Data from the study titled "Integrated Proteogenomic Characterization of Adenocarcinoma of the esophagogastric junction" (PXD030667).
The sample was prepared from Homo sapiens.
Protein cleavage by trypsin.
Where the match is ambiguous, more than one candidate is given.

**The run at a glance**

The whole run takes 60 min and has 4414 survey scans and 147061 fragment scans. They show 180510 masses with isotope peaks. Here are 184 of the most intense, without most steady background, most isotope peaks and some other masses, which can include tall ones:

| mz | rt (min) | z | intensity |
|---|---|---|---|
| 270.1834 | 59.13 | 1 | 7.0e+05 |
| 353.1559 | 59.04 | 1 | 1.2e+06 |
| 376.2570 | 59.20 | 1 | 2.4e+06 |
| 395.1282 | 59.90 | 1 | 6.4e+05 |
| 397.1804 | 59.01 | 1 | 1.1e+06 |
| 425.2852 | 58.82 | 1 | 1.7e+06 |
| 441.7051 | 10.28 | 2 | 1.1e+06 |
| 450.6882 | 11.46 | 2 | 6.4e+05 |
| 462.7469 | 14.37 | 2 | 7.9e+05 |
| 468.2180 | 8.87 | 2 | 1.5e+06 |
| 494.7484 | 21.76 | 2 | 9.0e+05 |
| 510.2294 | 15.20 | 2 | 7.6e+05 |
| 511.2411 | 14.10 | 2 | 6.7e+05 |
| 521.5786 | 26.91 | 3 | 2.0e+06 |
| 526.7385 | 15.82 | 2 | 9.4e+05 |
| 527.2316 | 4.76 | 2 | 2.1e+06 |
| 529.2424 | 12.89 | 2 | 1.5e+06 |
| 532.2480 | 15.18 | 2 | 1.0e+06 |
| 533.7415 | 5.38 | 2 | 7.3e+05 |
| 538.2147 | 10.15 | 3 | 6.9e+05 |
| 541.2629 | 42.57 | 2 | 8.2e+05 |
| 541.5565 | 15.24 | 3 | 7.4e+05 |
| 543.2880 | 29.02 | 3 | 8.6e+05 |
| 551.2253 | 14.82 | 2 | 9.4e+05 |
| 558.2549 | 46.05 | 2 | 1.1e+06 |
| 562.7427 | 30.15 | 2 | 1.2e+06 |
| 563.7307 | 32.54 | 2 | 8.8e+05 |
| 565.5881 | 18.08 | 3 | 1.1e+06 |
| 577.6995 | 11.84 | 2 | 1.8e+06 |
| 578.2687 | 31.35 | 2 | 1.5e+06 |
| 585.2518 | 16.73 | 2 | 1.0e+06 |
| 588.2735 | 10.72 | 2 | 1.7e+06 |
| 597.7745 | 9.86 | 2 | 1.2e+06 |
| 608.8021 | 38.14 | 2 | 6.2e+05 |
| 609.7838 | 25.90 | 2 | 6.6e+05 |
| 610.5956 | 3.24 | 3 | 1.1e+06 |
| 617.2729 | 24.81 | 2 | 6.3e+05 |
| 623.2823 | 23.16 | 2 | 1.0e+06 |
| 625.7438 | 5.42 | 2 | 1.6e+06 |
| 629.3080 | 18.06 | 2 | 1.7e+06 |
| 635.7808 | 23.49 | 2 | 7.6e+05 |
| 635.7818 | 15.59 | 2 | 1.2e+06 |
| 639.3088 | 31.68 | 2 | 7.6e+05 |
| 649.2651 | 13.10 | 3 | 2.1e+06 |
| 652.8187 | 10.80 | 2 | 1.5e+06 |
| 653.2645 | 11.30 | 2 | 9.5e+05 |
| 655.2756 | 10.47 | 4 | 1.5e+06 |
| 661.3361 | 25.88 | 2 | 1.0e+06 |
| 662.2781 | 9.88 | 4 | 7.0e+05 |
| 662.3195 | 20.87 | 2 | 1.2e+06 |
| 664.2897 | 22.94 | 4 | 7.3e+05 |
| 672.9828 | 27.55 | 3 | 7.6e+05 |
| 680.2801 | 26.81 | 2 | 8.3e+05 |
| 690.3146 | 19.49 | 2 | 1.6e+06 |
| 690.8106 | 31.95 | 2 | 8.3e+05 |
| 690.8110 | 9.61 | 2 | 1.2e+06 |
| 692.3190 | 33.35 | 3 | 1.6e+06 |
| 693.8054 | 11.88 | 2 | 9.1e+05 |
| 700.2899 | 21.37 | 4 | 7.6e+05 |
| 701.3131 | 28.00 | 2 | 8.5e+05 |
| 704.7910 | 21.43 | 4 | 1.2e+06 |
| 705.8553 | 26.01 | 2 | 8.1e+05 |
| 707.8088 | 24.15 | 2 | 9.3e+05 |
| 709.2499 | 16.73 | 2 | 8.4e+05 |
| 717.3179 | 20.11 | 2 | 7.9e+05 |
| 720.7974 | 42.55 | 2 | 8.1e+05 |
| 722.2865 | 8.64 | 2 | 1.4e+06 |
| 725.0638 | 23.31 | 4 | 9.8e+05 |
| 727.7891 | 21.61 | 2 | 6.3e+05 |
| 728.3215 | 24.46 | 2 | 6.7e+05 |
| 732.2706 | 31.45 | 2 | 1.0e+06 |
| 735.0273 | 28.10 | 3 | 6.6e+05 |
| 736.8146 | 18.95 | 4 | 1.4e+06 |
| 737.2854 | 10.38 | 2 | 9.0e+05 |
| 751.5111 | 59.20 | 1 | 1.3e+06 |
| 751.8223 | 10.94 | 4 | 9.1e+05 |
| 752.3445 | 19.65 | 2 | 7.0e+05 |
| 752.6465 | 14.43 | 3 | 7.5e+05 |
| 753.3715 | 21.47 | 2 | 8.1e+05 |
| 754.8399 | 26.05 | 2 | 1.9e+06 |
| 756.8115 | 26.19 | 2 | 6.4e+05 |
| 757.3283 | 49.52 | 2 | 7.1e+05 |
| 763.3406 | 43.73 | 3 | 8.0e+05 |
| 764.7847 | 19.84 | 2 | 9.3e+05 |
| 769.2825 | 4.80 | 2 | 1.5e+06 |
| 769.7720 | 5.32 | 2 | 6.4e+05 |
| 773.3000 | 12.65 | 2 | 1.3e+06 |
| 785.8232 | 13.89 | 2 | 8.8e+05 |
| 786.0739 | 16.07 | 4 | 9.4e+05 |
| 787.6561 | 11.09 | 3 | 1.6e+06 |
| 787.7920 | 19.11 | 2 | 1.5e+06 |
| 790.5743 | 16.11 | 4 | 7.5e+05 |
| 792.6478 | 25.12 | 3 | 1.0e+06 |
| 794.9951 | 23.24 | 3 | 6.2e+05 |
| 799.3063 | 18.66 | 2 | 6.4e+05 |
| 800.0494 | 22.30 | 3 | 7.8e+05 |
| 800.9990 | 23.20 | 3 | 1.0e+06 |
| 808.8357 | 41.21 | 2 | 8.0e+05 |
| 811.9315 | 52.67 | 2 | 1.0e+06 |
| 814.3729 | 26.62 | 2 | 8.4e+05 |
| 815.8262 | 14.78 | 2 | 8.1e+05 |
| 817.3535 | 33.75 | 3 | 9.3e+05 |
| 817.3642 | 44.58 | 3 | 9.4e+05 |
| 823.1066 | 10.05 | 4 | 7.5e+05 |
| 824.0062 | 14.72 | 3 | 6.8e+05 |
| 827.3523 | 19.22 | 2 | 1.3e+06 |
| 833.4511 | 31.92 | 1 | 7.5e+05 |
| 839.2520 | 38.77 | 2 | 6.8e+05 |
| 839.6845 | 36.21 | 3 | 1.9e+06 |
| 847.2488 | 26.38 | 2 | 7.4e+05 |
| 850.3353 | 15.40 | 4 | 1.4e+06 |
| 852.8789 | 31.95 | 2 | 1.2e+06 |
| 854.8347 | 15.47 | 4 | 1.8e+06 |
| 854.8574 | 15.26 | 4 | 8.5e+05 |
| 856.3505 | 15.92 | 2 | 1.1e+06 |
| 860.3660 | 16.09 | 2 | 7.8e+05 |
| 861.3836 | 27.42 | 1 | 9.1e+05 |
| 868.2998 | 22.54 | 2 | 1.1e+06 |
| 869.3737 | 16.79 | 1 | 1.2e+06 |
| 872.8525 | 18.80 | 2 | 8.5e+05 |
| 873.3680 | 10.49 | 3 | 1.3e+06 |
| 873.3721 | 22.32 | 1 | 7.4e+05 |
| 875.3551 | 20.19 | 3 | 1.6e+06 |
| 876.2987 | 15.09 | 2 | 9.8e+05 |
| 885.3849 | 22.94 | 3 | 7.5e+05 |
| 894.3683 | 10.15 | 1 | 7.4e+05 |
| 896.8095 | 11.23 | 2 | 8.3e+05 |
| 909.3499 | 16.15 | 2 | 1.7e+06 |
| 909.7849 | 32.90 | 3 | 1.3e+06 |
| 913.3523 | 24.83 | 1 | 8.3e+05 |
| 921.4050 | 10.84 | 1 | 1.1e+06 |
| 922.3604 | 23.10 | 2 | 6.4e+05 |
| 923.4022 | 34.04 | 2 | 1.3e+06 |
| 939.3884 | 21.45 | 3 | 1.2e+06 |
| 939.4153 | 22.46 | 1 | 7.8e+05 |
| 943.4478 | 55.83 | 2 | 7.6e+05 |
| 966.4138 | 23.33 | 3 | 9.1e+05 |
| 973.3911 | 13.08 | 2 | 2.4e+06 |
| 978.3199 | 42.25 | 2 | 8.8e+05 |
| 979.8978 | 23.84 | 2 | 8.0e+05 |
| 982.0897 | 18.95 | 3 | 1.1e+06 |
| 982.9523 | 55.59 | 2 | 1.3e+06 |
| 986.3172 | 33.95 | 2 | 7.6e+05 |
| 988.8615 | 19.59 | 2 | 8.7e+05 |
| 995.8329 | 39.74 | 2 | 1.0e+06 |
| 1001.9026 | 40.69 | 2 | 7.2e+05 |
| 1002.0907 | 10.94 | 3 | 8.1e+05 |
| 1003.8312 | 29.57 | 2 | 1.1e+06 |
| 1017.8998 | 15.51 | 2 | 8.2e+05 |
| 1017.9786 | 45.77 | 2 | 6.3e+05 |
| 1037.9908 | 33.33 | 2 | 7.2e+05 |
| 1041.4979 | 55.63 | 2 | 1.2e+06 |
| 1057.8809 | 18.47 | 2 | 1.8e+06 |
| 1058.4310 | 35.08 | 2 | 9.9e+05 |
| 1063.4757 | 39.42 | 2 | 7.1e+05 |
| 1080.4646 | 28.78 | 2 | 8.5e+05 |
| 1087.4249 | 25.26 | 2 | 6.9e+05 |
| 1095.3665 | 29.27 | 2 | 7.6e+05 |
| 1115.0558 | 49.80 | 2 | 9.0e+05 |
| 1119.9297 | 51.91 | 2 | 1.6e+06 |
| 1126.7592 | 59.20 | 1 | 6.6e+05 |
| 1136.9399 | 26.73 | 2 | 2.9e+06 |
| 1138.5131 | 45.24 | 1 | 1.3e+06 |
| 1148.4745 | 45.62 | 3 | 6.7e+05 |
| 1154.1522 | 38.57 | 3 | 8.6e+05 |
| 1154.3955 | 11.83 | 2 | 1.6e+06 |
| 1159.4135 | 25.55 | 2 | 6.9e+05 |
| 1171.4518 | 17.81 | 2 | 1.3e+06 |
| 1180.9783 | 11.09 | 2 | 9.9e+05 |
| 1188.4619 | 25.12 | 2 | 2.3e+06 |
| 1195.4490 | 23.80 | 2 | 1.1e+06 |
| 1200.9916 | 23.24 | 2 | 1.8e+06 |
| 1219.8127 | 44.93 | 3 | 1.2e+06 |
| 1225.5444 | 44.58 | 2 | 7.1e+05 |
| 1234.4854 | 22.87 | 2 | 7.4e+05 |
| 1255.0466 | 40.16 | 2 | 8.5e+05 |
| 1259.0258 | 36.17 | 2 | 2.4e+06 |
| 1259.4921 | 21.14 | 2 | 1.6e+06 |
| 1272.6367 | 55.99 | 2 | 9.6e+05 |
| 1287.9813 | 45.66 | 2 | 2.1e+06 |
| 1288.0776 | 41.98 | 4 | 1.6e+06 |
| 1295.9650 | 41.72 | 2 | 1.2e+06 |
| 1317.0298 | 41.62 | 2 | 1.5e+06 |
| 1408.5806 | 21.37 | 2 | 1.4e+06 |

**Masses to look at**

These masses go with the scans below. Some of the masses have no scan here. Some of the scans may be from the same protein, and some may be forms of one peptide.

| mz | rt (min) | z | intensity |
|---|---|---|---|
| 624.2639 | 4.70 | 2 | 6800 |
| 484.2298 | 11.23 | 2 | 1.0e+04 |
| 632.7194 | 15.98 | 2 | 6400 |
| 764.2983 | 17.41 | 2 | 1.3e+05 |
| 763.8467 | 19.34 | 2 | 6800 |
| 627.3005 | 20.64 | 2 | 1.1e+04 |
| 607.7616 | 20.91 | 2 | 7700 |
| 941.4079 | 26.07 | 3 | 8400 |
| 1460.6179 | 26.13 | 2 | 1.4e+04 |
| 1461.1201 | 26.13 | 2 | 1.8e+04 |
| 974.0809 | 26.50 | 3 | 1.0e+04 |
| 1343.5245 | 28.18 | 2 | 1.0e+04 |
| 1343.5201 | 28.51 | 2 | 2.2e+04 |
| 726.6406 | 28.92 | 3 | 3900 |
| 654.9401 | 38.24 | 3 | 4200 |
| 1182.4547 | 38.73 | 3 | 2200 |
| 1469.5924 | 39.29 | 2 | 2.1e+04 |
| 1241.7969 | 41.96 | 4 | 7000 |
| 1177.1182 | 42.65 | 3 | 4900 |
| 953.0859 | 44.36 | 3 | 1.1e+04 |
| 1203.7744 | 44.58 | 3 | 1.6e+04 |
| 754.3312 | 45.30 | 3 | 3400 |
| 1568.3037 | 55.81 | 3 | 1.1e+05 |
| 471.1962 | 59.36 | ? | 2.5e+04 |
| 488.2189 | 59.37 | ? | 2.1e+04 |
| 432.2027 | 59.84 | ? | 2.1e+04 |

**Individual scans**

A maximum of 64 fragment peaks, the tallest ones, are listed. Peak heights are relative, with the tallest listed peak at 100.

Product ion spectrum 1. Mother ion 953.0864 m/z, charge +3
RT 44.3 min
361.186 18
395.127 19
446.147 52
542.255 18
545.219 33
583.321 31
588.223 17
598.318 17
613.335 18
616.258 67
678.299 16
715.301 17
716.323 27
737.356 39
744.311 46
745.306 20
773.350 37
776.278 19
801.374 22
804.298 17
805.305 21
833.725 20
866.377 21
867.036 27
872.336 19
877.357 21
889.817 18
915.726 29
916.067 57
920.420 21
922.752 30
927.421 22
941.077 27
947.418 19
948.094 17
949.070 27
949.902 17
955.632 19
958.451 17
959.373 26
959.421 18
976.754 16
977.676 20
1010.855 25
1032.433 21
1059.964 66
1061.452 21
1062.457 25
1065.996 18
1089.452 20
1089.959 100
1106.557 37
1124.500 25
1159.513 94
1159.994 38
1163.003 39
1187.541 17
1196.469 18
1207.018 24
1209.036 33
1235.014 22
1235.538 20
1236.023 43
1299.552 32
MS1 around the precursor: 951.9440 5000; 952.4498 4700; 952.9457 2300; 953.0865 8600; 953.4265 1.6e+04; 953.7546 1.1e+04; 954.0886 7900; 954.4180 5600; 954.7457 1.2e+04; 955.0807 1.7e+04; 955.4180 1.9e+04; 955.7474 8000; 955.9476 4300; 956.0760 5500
Assignments: 1032.43 y16++, 1089.45 y18++ +GG, 1235.01 y21++ +GSF, 737.36 b7, 920.42 precursor-H3PO4+++
Peptide: IFQGSFGGPTLYENPHYQS(+79.97)PNMHR
Match probability: 35%
Close rivals: IFQGSFGGPTLYENPHY(+79.97)QSPNMHR (prob. 20%); IFQGSFGGPTLY(+79.97)ENPHYQSPNMHR (prob. 5%)
These differ only in where the modification sits.

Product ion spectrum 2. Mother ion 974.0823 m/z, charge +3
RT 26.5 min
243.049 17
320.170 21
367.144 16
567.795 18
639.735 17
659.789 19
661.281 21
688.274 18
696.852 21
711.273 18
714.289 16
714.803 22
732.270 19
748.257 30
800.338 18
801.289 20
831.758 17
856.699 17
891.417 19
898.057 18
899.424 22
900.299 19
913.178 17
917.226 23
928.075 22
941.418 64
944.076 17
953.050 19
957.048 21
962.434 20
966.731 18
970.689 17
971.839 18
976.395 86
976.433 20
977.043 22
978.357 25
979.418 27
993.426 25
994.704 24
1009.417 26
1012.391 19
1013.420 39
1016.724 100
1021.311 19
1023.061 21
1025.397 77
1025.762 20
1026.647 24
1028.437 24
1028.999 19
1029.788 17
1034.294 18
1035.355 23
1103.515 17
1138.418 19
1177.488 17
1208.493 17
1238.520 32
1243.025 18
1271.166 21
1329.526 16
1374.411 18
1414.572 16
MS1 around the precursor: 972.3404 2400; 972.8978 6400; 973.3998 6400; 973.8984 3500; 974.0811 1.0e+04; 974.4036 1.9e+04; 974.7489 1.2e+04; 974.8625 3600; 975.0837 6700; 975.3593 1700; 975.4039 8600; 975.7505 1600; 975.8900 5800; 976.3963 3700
Assignments: 899.42 y9, 732.27 b16++, 1208.49 b26++, 962.43 b22-H3PO4++, 941.42 precursor-H3PO4+++
Peptide: TS(+79.97)PADHGGSVGSESGGSAVDSVAGEHSVSGR
Match probability: 20%
Close rivals: T(+79.97)SPADHGGSVGSESGGSAVDSVAGEHSVSGR (prob. 15%); TSPADHGGS(+79.97)VGSESGGSAVDSVAGEHSVSGR (prob. 5%); TSPADHGGSVGSESGGSAVDS(+79.97)VAGEHSVSGR (prob. 5%)
These differ only in where the modification sits.

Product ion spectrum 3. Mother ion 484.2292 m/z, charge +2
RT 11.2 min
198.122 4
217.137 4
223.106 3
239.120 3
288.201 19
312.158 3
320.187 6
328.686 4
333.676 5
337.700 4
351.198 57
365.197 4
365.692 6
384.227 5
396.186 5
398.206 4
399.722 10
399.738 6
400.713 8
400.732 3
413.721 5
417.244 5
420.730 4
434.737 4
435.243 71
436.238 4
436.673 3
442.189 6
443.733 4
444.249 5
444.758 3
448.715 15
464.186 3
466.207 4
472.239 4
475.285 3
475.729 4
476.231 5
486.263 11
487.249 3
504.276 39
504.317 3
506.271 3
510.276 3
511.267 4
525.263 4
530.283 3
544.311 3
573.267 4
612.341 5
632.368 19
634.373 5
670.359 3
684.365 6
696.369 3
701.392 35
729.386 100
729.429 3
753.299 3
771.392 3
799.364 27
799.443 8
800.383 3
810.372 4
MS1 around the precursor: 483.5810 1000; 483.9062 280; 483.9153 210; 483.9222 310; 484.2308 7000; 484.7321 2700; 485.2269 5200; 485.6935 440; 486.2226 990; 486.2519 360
Assignments: 288.20 y2 +LR, 417.24 y3 +E, 504.28 y4 +S, 632.37 y5 +K, 799.36 y6 +S(+79.97), 448.72 y7++ +P, 464.19 b4, 486.26 y4-H2O, 487.25 y4-NH3, 701.39 y6-H3PO4, 351.20 y6-H3PO4++, 399.72 y7-H3PO4++, 435.24 precursor-H3PO4++
Peptide: APS(+79.97)KSELR
Match probability: 99%
Close rivals: none in contention

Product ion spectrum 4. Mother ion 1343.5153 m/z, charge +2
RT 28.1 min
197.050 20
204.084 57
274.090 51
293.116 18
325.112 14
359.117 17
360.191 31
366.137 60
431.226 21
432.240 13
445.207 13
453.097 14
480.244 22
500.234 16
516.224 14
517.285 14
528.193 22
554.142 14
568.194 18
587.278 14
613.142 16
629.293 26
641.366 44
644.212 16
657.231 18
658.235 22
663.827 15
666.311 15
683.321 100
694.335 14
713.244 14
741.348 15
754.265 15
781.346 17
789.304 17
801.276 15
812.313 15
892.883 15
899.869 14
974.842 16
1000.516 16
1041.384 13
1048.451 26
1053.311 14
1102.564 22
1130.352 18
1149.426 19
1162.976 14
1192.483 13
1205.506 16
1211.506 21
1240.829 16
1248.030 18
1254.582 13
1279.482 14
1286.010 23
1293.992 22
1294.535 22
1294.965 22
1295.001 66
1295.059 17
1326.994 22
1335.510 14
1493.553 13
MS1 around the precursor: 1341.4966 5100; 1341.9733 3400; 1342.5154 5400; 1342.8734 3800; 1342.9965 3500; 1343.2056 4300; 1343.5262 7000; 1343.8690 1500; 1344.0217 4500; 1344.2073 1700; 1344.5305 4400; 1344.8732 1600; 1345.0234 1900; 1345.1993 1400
Assignments: 641.37 y6, 1000.52 y10, 359.12 b3 +NDE, 644.21 b6-H2O, 1294.54 precursor-H3PO4++
Peptide: NDESSEQENNGDDAT(+79.97)ASSNPLAGQR
Match probability: 40%
Close rivals: NDES(+79.97)SEQENNGDDATASSNPLAGQR (prob. 5%); NDESS(+79.97)EQENNGDDATASSNPLAGQR (prob. 5%)
These differ only in where the modification sits.

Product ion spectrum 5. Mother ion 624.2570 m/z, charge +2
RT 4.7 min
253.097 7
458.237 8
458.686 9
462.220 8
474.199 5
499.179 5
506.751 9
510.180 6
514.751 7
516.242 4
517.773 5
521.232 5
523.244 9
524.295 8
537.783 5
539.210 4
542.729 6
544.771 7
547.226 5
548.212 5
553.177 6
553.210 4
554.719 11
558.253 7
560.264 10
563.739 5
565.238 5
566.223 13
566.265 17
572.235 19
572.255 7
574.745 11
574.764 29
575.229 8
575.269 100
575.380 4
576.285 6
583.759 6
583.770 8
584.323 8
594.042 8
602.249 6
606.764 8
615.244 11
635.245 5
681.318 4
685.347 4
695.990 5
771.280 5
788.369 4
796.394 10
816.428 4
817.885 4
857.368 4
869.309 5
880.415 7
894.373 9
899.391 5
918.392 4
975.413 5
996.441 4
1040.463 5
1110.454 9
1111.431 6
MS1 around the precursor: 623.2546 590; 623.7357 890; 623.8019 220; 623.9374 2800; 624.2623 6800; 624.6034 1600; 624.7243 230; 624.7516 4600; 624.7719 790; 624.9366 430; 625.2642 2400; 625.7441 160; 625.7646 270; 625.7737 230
Assignments: 894.37 y7, 1110.45 y9 +DT, 253.10 b2 +HD, 566.22 b5 +TPD, 584.32 y5-H3PO4, 796.39 y7-H3PO4, 506.75 y9-H3PO4++, 547.23 y9-NH3++, 548.21 b5-H2O, 635.25 b6-H2O, 975.41 b9-H3PO4, 575.27 precursor-H3PO4++
Peptide: HDTPDSS(+79.97)PRR
Match probability: 75%
Close rivals: HDTPDS(+79.97)SPRR (prob. 25%)
These differ only in where the modification sits.

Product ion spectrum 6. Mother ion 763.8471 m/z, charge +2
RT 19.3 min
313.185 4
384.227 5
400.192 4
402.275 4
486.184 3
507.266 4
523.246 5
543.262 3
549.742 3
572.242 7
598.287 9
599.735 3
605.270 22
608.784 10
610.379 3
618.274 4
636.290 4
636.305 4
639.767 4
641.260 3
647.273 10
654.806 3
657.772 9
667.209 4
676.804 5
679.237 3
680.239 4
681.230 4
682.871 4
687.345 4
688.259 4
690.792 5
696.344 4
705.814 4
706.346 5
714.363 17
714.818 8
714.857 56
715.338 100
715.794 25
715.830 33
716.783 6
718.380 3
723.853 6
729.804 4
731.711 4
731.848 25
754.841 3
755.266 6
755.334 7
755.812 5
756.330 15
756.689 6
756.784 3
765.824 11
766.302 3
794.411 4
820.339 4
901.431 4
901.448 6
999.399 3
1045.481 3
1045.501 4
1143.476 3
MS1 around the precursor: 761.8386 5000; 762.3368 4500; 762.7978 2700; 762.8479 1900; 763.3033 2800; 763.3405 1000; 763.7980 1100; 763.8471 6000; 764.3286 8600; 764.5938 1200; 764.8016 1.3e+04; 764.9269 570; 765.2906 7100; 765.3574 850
Assignments: 507.27 y4, 636.31 y5 +E, 1143.48 y9, 572.24 y9++, 657.77 y11++ +GN, 384.23 b4, 641.26 b11++, 690.79 b12++ +V, 820.34 y7-H3PO4, 1045.50 y9-H3PO4, 523.25 y9-H3PO4++, 608.78 y11-H3PO4++, 705.81 y12-NH3++, 714.86 precursor-H3PO4++, 731.85 precursor-CH4SO++, 754.84 precursor-H2O++, 755.33 precursor-NH3++
Peptide: VLGNPKS(+79.97)DEM(+15.99)NVK
Match probability: 99%
Close rivals: none in contention

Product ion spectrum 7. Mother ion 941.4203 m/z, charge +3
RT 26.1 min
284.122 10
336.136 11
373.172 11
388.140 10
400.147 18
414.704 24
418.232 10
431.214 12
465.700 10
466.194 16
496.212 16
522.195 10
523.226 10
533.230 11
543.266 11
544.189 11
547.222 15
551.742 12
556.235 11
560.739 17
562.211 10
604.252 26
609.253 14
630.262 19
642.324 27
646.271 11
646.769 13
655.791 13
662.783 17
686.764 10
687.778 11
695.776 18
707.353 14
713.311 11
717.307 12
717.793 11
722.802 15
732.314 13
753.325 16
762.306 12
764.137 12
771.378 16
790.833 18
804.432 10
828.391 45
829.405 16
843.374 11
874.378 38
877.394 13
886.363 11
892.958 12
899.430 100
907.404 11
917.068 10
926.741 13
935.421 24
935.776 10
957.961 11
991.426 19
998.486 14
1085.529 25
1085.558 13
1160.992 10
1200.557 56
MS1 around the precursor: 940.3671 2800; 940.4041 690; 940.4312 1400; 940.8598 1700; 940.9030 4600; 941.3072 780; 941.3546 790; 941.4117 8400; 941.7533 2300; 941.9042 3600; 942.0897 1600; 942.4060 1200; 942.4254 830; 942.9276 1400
Assignments: 418.23 y4, 642.32 y6 +HS, 771.38 y7 +E, 828.39 y8 +G, 414.70 y8++, 899.43 y9 +A, 998.49 y10 +V, 1085.53 y11 +S, 543.27 y11++, 1200.56 y12 +D, 609.25 b6, 762.31 b18++, 717.79 b17-H2O++, 753.33 b18-H2O++, 935.42 precursor-H2O+++, 284.12 int PAD, 373.17 int SAVD
Peptide: TSPADHGGSVGS(-18.01)ESGGSAVDSVAGEHSVSGR
Match probability: 10%
Close rivals: TSPADHGGSVGSESGGS(-18.01)AVDSVAGEHSVSGR (prob. 10%); TSPADHGGSVGSES(-18.01)GGSAVDSVAGEHSVSGR (prob. 10%); TSPADHGGS(-18.01)VGSESGGSAVDSVAGEHSVSGR (prob. 5%)
These differ only in where the modification sits.

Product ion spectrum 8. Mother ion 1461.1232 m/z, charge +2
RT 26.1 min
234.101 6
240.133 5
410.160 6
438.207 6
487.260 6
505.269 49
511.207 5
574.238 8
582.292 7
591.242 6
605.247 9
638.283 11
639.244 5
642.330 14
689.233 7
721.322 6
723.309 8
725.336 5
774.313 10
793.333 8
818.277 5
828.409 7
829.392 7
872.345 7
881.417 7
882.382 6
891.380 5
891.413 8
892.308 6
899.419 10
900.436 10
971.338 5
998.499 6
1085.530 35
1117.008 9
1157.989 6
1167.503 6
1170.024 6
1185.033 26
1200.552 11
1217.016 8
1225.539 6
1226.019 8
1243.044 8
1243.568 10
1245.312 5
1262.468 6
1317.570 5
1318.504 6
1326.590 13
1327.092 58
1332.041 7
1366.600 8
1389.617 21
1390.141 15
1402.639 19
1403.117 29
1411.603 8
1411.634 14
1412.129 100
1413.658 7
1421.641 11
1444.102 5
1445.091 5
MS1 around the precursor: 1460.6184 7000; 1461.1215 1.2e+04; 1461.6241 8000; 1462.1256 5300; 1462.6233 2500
Assignments: 505.27 y5, 642.33 y6 +H, 828.41 y8 +GE, 899.42 y9 +A, 998.50 y10 +V, 1085.53 y11 +S, 1200.55 y12 +D, 1185.03 y26++, 1326.59 y29++ +PAD, 689.23 b6, 1262.47 b13, 487.26 y5-H2O, 881.42 y9-H2O, 1317.57 y29-H2O++, 591.24 b6-H3PO4, 891.38 b10-H3PO4, 1411.63 precursor-H3PO4++, 1327.09 y29++ iso1, 1412.13 precursor-H3PO4++ iso1
Peptide: TS(+79.97)PADHGGSVGSESGGSAVDSVAGEHSVSGR at M+1
Match probability: 80%
Close rivals: T(+79.97)SPADHGGSVGSESGGSAVDSVAGEHSVSGR at M+1 (prob. 5%)
These differ only in where the modification sits.

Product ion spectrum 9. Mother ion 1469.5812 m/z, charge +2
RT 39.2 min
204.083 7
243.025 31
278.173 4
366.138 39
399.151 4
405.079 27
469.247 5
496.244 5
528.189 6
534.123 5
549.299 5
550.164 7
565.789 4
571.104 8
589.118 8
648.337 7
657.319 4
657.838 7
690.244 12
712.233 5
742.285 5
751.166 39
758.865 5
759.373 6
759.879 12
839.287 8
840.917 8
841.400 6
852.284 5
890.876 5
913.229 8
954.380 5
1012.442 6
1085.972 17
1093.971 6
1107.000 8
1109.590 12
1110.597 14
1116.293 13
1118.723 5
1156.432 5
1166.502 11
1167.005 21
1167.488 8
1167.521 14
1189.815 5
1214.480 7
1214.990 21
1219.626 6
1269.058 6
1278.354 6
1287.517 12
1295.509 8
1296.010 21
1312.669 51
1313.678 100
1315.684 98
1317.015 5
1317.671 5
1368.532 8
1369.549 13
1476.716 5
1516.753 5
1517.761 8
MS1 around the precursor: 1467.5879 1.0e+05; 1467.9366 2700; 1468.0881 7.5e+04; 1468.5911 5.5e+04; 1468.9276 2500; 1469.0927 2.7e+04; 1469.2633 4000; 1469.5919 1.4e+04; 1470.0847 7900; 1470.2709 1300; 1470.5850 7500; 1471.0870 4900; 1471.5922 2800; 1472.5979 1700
Assignments: 399.15 b4-H2O
Peptide: DAETGSSQC(+57.02)QTPGSTASS(+79.97)EPVS(+79.97)PLQEK
Match probability: 15%
Close rivals: DAETGSSQC(+57.02)QT(+79.97)PGSTASSEPVS(+79.97)PLQEK (prob. 15%); DAETGSSQC(+57.02)QTPGSTAS(+79.97)SEPVS(+79.97)PLQEK (prob. 10%)
These differ only in where the modification sits.

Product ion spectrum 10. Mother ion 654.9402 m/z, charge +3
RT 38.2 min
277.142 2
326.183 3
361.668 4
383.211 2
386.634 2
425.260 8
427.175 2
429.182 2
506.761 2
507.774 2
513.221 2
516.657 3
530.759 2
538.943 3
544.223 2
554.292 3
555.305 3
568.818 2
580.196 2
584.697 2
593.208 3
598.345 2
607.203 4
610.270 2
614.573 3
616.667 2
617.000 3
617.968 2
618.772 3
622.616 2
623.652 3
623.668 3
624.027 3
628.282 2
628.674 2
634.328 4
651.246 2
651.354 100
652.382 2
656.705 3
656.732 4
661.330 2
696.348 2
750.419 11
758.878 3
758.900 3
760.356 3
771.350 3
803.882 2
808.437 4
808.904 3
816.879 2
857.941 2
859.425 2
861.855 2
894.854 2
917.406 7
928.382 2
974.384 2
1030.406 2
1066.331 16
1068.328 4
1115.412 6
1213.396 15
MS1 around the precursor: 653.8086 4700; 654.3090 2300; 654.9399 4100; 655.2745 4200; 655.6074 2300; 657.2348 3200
Assignments: 425.26 y3 +LHR, 651.35 y5 +PE, 326.18 y5++, 750.42 y6 +V, 506.76 y8++ +DF, 1066.33 b9, 1213.40 b10 +F, 607.20 b10++, 656.73 b11++ +V, 894.85 b15++, 634.33 y5-NH3, 1115.41 b10-H3PO4
Peptide: S(+79.97)SVHSEEDDFVPELHR
Match probability: 45%
Close rivals: SS(+79.97)VHSEEDDFVPELHR (prob. 25%); SSVHS(+79.97)EEDDFVPELHR (prob. 20%)
These differ only in where the modification sits.

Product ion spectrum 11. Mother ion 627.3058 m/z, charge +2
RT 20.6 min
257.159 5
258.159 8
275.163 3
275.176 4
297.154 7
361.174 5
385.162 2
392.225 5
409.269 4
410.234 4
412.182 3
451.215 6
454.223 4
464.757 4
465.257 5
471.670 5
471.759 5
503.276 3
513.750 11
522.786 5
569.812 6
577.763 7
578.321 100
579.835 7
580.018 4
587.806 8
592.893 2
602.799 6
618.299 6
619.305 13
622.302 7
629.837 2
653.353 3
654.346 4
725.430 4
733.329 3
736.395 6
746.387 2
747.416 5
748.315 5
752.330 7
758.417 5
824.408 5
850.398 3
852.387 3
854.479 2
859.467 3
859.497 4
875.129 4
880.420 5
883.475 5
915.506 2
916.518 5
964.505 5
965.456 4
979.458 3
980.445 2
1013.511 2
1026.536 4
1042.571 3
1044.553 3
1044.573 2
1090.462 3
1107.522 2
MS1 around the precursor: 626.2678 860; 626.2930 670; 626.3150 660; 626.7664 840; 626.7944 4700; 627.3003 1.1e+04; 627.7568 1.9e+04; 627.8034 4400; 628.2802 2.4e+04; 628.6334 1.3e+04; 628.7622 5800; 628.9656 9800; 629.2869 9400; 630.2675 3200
Assignments: 275.18 y2 +QK, 503.28 y4 +VE, 618.30 y5 +D, 859.50 y7 +IK, 513.75 y8++ +S(+79.97), 850.40 b7, 979.46 b8 +E, 1107.52 b9 +Q, 464.76 y8-H3PO4++, 1042.57 y9-H3PO4, 297.15 b3-H3PO4, 410.23 b4-H3PO4, 653.35 b6-H3PO4, 733.33 b6-H2O, 1090.46 b9-NH3, 578.32 precursor-H3PO4++
Peptide: LNS(+79.97)IKDVEQK
Match probability: 99%
Close rivals: none in contention

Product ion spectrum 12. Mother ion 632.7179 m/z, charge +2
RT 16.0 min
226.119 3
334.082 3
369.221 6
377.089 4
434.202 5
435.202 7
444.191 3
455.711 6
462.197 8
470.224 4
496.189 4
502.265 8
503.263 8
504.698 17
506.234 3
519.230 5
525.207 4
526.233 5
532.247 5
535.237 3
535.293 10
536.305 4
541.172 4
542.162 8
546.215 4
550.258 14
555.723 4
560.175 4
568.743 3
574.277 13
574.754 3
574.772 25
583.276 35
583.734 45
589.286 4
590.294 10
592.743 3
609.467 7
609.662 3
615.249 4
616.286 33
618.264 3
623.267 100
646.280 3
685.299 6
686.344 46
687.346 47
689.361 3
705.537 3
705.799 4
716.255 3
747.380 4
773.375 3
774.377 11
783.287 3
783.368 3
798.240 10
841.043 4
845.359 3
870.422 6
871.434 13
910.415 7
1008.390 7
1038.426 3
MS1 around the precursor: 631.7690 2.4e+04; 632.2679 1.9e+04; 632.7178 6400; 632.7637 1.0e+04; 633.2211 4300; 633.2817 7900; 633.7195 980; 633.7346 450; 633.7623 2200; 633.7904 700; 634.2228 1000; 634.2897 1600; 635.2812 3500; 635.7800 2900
Assignments: 369.22 y3 +PPR, 845.36 y7, 535.29 y5-H3PO4, 747.38 y7-H3PO4, 798.24 b7-H3PO4, 583.73 precursor-H3PO4++
Peptide: HDS(+79.97)PDPS(+79.97)PPR
Match probability: 35%
Close rivals: none in contention

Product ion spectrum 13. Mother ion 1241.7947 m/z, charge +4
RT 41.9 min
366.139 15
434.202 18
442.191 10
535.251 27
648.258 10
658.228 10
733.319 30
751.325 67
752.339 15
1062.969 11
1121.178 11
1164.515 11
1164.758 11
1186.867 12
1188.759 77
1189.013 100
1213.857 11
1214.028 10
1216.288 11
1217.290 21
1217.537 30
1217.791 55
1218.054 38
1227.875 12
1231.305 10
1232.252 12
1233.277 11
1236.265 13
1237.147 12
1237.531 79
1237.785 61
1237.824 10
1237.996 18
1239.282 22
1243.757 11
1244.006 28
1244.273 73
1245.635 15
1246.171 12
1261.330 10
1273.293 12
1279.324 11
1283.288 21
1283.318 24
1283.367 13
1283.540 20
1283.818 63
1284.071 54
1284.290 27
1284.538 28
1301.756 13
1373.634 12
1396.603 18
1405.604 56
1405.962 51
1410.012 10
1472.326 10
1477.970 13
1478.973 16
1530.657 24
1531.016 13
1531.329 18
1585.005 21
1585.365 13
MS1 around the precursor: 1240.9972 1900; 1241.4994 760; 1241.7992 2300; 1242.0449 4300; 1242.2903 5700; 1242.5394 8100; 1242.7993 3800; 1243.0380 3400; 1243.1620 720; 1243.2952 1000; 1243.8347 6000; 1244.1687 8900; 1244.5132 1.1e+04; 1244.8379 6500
Assignments: no assignments
Peptide: no reliable match

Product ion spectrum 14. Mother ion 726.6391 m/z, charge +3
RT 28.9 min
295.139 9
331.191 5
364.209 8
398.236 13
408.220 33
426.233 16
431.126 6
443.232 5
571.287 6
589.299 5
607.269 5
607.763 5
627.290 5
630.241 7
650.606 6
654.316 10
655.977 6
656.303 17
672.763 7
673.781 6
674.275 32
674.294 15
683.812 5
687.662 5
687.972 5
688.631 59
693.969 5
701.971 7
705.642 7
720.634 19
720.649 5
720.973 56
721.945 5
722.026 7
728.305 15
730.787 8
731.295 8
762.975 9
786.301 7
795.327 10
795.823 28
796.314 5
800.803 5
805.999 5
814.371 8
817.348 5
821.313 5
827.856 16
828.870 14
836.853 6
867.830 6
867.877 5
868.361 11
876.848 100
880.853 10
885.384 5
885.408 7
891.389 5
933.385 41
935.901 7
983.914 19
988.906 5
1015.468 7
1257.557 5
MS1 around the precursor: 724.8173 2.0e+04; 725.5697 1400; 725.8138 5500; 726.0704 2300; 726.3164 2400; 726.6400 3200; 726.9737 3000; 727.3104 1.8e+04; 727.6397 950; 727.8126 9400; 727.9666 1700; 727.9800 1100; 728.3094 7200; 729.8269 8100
Assignments: 654.32 y5, 821.31 y6 +S(+79.97), 673.78 y10++, 730.79 y11++ +N, 795.33 y12++ +E, 876.85 y13++ +Y, 933.39 y14++ +L, 983.91 y15++ +T, 688.63 y16+++ +P, 426.23 b5, 589.30 b6 +Y, 868.36 b15++, 786.30 y12-H2O++, 827.86 y13-H3PO4++, 867.83 y13-H2O++, 295.14 b4-H2O, 408.22 b5-H2O, 571.29 b6-H2O, 814.37 b8-H2O, 720.65 precursor-H2O+++, 720.97 precursor-NH3+++, 731.30 y11++ iso1
Peptide: GGPTLYENPHYQS(+79.97)PNMHR
Match probability: 80%
Close rivals: GGPTLYENPHY(+79.97)QSPNMHR (prob. 15%)
These differ only in where the modification sits.

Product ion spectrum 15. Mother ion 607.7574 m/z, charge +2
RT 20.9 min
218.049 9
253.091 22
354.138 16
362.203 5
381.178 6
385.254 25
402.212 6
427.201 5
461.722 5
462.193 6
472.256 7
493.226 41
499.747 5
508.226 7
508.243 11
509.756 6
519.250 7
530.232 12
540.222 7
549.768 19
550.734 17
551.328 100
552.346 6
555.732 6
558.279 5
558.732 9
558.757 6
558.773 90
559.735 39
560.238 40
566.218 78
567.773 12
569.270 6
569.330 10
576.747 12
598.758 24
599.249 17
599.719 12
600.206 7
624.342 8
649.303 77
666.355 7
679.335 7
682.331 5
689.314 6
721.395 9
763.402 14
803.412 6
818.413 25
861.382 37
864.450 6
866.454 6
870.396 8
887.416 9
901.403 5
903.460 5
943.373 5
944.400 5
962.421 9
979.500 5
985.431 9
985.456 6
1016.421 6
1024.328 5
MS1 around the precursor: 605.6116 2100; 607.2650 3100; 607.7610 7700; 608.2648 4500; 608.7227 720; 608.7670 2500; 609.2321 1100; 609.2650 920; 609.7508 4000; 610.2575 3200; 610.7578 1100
Assignments: 385.25 y3 +PLR, 649.30 y5 +PS(+79.97), 861.38 y7 +PD, 962.42 y8 +T, 253.09 b2 +HD, 354.14 b3 +T, 566.22 b5 +PD, 551.33 y5-H3PO4, 666.36 y6-H3PO4, 763.40 y7-H3PO4, 864.45 y8-H3PO4, 558.77 precursor-H3PO4++, 598.76 precursor-H2O++, 599.25 precursor-NH3++
Peptide: HDTPDPS(+79.97)PLR
Match probability: 99%
Close rivals: none in contention

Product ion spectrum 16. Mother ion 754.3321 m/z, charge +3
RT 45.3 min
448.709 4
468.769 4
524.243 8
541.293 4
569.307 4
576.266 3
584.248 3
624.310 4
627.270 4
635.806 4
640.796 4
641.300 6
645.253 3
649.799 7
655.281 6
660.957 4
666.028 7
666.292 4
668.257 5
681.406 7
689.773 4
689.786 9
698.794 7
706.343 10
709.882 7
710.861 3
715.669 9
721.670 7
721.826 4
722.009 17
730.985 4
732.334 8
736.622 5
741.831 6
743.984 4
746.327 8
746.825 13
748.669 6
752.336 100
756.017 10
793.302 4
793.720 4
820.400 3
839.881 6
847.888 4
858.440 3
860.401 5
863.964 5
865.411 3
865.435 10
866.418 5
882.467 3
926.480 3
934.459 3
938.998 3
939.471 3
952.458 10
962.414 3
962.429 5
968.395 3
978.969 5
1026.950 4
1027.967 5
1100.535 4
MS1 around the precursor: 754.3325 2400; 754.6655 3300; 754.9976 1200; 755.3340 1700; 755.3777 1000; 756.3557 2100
Assignments: 584.25 y4, 655.28 y5 +A, 752.34 y6 +P, 865.44 y7 +L, 952.46 y8 +S, 962.43 y16++, 1026.95 y17++ +E, 524.24 b5, 698.79 b12++, 934.46 y8-H2O, 820.40 y14-H3PO4++, 649.80 b12-H3PO4++, 689.79 b12-H2O++, 706.34 b13-H3PO4++, 746.33 b13-H2O++, 746.83 b13-NH3++, 721.67 precursor-H3PO4+++, 748.67 precursor-NH3+++, 722.01 precursor-H3PO4+++ iso1
Peptide: AHESVVKS(+79.97)EDFSLPAYMDR
Match probability: 75%
Close rivals: AHESVVKSEDFS(+79.97)LPAYMDR (prob. 10%)
These differ only in where the modification sits.

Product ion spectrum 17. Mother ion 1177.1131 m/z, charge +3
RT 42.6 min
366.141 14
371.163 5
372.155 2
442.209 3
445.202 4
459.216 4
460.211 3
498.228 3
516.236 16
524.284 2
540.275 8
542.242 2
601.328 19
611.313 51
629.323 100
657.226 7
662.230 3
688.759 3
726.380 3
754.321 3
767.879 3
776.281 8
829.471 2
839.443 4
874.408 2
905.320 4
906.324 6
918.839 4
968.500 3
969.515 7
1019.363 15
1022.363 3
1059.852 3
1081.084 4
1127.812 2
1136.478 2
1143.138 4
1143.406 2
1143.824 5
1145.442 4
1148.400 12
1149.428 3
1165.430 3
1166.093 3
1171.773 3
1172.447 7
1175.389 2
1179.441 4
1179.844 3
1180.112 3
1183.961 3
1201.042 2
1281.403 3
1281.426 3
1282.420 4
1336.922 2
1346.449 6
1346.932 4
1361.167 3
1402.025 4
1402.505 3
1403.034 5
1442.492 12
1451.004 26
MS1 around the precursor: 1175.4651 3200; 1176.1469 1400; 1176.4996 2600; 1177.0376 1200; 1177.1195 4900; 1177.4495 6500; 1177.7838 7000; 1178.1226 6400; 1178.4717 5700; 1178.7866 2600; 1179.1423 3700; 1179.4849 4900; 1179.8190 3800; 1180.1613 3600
Assignments: 371.16 y3 +HTN, 662.23 y5 +C(+57.02)M, 776.28 y6 +N, 905.32 y7 +E, 1019.36 y8 +N, 1148.40 y9 +E, 688.76 y11++ +DI, 1281.43 y21++, 1402.51 y23++ +LE, 1451.00 y24++ +P, 459.22 b6, 516.24 b7 +G, 629.32 b8 +I, 726.38 b9 +P, 968.50 b11 +LE, 1336.92 y22-H2O++, 1402.03 y24-H3PO4++, 1442.49 y24-NH3++, 498.23 b7-H2O, 611.31 b8-H2O, 601.33 a8
Peptide: GASAATGIPLES(+79.97)DEDSNDNDNDIENENC(+57.02)MHTN
Match probability: 45%
Close rivals: GASAATGIPLESDEDS(+79.97)NDNDNDIENENC(+57.02)MHTN (prob. 40%)
These differ only in where the modification sits.

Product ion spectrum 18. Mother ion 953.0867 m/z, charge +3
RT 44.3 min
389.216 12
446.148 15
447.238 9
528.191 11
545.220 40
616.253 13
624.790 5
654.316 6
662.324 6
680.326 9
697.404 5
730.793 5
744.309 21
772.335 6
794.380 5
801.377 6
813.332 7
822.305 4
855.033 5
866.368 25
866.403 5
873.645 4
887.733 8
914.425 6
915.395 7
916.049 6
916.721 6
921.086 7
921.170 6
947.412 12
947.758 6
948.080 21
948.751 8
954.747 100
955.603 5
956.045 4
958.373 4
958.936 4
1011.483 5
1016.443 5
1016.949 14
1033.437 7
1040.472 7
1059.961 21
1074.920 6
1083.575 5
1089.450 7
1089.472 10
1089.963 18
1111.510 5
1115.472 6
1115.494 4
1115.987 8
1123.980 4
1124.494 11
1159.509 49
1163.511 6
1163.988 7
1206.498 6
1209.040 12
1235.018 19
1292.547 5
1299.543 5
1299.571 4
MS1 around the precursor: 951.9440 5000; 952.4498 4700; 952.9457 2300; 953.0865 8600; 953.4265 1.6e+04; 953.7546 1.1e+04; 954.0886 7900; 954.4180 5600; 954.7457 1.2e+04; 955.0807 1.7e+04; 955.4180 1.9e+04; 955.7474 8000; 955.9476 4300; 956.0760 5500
Assignments: 654.32 y5, 730.79 y11++, 1089.47 y18++, 1206.50 y20++ +SF, 1235.02 y21++ +G, 866.37 y22+++ +Q, 915.40 y23+++ +F, 389.22 b3 +IFQ, 794.38 b8, 624.79 y10-H3PO4++, 1040.47 y18-H3PO4++, 662.32 b6-H2O, 947.41 precursor-NH3+++
Peptide: IFQGSFGGPTLYENPHYQS(+79.97)PNMHR
Match probability: 90%
Close rivals: none in contention

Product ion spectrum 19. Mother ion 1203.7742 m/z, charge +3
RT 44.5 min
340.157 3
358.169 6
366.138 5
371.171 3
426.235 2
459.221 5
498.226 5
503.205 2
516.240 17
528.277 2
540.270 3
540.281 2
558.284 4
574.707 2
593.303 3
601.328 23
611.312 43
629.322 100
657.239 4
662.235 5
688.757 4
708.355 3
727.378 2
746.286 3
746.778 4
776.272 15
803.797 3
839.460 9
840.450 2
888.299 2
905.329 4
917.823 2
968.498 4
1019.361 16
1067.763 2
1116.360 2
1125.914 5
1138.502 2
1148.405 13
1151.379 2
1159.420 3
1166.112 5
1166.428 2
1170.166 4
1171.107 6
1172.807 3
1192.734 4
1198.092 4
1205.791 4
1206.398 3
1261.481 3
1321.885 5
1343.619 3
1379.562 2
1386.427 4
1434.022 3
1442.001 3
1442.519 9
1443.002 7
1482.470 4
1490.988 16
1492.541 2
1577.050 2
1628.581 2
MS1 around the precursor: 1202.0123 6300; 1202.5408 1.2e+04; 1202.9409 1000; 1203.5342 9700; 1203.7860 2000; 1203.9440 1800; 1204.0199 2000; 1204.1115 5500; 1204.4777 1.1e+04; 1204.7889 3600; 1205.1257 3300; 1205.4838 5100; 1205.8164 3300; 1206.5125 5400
Assignments: 371.17 y3 +HTN, 662.24 y5 +C(+57.02)M, 776.27 y6 +N, 905.33 y7 +E, 1019.36 y8 +N, 1148.41 y9 +E, 574.71 y9++, 1261.48 y10 +I, 688.76 y11++ +D, 917.82 y15++, 1490.99 y24++, 358.17 b5, 459.22 b6 +T, 516.24 b7 +G, 629.32 b8 +I, 839.46 b10 +PL, 968.50 b11 +E, 1379.56 b14 +S(+79.97)DE, 888.30 y7-NH3, 1442.00 y24-H3PO4++, 1482.47 y24-NH3++, 340.16 b5-H2O, 498.23 b7-H2O, 611.31 b8-H2O, 708.36 b9-H2O, 601.33 a8, 1171.11 precursor-H3PO4+++, 1198.09 precursor-NH3+++
Peptide: GASAATGIPLES(+79.97)DEDS(+79.97)NDNDNDIENENC(+57.02)MHTN
Match probability: 99%
Close rivals: none in contention

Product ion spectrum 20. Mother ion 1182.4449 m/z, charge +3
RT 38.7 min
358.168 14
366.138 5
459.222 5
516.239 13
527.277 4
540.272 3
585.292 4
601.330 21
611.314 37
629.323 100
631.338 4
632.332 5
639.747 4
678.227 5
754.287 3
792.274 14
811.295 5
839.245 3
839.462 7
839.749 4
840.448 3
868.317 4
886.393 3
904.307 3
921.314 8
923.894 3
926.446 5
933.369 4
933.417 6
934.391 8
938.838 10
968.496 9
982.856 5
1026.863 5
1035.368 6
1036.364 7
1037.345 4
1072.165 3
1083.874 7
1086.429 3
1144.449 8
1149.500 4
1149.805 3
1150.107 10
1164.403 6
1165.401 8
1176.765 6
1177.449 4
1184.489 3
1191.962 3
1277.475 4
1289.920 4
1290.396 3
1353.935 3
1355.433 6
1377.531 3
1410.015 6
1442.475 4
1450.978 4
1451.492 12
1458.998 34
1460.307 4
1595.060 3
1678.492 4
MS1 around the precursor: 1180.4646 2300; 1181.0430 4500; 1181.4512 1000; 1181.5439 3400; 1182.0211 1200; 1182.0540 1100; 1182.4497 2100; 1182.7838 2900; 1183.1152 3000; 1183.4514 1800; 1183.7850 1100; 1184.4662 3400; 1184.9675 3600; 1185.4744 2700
Compared with scan 19, this peptide measures about 63.99 Da lighter. Recurring here: that scan's b5, b6, b7, b8, b10 and b11. Moved by the same mass, divided by the ion's charge: scan 19's y24++ to 1459.00.
Assignments: 678.23 y5, 792.27 y6 +N, 921.31 y7 +E, 1035.37 y8 +N, 1164.40 y9 +E, 1277.48 y10 +I, 811.30 y13++ +DND, 868.32 y14++ +N, 982.86 y16++ +ND, 1083.87 y18++ +DS, 1353.94 y22++, 1459.00 y24++ +PL, 358.17 b5, 459.22 b6 +T, 516.24 b7 +G, 629.32 b8 +I, 839.46 b10 +PL, 968.50 b11 +E, 904.31 y7-NH3, 1410.02 y24-H3PO4++, 611.31 b8-H2O, 601.33 a8, 1149.81 precursor-H3PO4+++, 1176.77 precursor-NH3+++, 1036.36 y8 iso1, 1165.40 y9 iso1
Peptide: GASAATGIPLES(+79.97)DEDSNDNDNDIENENC(+57.02)M(+15.99)HTN
Match probability: 70%
Close rivals: GASAATGIPLESDEDS(+79.97)NDNDNDIENENC(+57.02)M(+15.99)HTN (prob. 30%)
These differ only in where the modification sits.

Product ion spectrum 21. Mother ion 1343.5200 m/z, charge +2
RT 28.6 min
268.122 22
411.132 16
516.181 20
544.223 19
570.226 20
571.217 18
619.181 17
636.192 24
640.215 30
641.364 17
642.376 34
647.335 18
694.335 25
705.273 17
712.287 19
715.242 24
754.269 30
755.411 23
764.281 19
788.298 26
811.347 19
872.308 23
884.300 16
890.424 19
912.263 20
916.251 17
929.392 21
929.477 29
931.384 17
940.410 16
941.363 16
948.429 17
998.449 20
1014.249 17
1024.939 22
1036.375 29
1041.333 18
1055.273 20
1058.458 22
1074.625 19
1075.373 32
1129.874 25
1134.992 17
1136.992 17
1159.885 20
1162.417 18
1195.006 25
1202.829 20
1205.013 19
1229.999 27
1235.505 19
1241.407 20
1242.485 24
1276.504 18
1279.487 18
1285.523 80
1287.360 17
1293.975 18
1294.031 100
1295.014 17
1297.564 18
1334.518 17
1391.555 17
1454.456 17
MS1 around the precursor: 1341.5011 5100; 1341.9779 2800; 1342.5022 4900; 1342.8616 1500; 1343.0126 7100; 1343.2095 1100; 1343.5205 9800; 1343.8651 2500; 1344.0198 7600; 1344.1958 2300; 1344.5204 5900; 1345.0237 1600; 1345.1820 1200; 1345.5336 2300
Assignments: 641.36 y6, 755.41 y7 +N, 929.48 y9 +SS, 1334.52 precursor-H2O++
Peptide: NDESSEQENNGDDAT(+79.97)ASSNPLAGQR
Match probability: 30%
Close rivals: NDES(+79.97)SEQENNGDDATASSNPLAGQR (prob. 10%); NDESS(+79.97)EQENNGDDATASSNPLAGQR (prob. 10%)
These differ only in where the modification sits.

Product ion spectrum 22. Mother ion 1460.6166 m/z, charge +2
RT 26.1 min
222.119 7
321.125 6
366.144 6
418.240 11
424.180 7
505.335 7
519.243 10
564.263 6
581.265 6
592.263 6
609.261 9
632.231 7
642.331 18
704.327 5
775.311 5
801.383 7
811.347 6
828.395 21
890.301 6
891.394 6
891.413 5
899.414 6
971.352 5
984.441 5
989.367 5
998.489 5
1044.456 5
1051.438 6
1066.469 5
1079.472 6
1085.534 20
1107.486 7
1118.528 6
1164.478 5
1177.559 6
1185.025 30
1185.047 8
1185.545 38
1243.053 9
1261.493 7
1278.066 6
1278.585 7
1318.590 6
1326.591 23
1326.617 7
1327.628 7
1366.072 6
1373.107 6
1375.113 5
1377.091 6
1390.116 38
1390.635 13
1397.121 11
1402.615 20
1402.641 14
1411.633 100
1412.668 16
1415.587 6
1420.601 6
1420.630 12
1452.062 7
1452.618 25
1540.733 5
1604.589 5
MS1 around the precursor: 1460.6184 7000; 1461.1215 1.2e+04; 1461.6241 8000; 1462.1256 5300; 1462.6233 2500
Assignments: 418.24 y4, 642.33 y6 +HS, 828.40 y8 +GE, 998.49 y10 +VA, 1085.53 y11 +S, 1185.05 y26++, 1278.07 y28++ +AD, 1326.59 y29++ +P, 890.30 b9, 989.37 b10 +V, 1079.47 y24-NH3++, 1107.49 y25-H2O++, 891.39 b10-H3PO4, 971.35 b10-H2O, 1164.48 b13-H3PO4, 1411.63 precursor-H3PO4++
Peptide: TS(+79.97)PADHGGSVGSESGGSAVDSVAGEHSVSGR
Match probability: 75%
Close rivals: T(+79.97)SPADHGGSVGSESGGSAVDSVAGEHSVSGR (prob. 10%)
These differ only in where the modification sits.

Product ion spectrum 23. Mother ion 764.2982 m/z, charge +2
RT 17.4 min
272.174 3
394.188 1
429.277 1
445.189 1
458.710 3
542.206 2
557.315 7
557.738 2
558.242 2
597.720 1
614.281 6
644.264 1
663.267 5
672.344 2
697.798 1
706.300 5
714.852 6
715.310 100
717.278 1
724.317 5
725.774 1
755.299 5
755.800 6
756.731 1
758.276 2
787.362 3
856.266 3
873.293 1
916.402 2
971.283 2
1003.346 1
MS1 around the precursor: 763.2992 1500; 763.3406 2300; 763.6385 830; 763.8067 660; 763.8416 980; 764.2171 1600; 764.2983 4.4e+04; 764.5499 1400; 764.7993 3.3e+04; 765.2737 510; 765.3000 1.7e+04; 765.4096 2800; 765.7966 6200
Assignments: 272.17 y2 +PR, 557.32 y5 +TSP, 672.34 y6 +D, 856.27 b6, 971.28 b7 +D, 715.31 precursor-H3PO4++, 755.30 precursor-H2O++, 755.80 precursor-NH3++
Peptide: IRHDS(+79.97)S(+79.97)DTSPPR
Match probability: 70%
Close rivals: IRHDS(+79.97)SDTS(+79.97)PPR (prob. 5%); IRHDSS(+79.97)DTS(+79.97)PPR (prob. 5%)
These differ only in where the modification sits.

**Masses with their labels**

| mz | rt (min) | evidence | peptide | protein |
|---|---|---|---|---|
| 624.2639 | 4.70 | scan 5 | HDTPDSS(+79.97)PRR (site uncertain) | BUD13 |
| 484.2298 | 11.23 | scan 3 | APS(+79.97)KSELR | UBR4 |
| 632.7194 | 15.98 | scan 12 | HDS(+79.97)PDPS(+79.97)PPR (only a guess) | BUD13, if the peptide is right |
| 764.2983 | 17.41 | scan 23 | IRHDS(+79.97)S(+79.97)DTSPPR (site uncertain) | BUD13 |
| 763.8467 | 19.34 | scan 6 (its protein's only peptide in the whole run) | VLGNPKS(+79.97)DEM(+15.99)NVK | MYL6 (rests on one peptide) |
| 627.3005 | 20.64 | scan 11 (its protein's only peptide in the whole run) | LNS(+79.97)IKDVEQK | ABCE1 (rests on one peptide) |
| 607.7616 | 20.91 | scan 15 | HDTPDPS(+79.97)PLR | BUD13 |
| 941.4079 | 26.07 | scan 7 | TSPADHGGSVGS(-18.01)ESGGSAVDSVAGEHSVSGR (only a guess) | UBR4, if the peptide is right |
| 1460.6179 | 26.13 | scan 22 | TS(+79.97)PADHGGSVGSESGGSAVDSVAGEHSVSGR (site uncertain) | UBR4 |
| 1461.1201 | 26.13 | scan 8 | TS(+79.97)PADHGGSVGSESGGSAVDSVAGEHSVSGR at M+1 (site uncertain) | UBR4 |
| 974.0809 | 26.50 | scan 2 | TS(+79.97)PADHGGSVGSESGGSAVDSVAGEHSVSGR (only a guess) | UBR4, if the peptide is right |
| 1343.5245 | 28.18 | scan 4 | NDESSEQENNGDDAT(+79.97)ASSNPLAGQR (only a guess) | PDZRN3, if the peptide is right |
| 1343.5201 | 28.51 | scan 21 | NDESSEQENNGDDAT(+79.97)ASSNPLAGQR (only a guess) | PDZRN3, if the peptide is right |
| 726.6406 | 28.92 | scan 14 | GGPTLYENPHYQS(+79.97)PNMHR (site uncertain) | BRIX1 |
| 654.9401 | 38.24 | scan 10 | S(+79.97)SVHSEEDDFVPELHR (site uncertain) | ARHGAP32 |
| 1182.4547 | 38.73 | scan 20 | GASAATGIPLES(+79.97)DEDSNDNDNDIENENC(+57.02)M(+15.99)HTN (site uncertain) | USP15 |
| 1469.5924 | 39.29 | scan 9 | DAETGSSQC(+57.02)QTPGSTASS(+79.97)EPVS(+79.97)PLQEK (only a guess) | ARHGAP32, if the peptide is right |
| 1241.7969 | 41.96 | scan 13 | unassigned | - |
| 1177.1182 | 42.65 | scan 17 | GASAATGIPLES(+79.97)DEDSNDNDNDIENENC(+57.02)MHTN (site uncertain) | USP15 |
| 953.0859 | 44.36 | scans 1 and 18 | IFQGSFGGPTLYENPHYQS(+79.97)PNMHR | BRIX1 |
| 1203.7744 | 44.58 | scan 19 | GASAATGIPLES(+79.97)DEDS(+79.97)NDNDNDIENENC(+57.02)MHTN | USP15 |
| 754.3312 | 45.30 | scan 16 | AHESVVKS(+79.97)EDFSLPAYMDR (site uncertain) | COX4I1 |
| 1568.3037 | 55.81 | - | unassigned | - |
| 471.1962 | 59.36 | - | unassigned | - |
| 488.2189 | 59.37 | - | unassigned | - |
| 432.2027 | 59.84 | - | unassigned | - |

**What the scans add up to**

- Scans 3, 8 and 22: 2 peptides of E3 ubiquitin-protein ligase UBR4 (UBR4, Q5T4S7). These scans cover residues 2884-2914 and 4086-4093 of its 5183 residues. Scans 2 and 7 may belong here too.
- Scans 5, 15 and 23: 3 peptides of BUD13 homolog (BUD13, Q9BRD0). These scans cover residues 121-130, 157-166 and 180-191 of its 619 residues. Scan 12 may belong here too.
- Scans 14 and 18: 2 peptides of Ribosome biogenesis protein BRX1 homolog (BRIX1, Q8TDN6). These scans cover residues 243-266 of its 353 residues. Scan 1 may belong here too.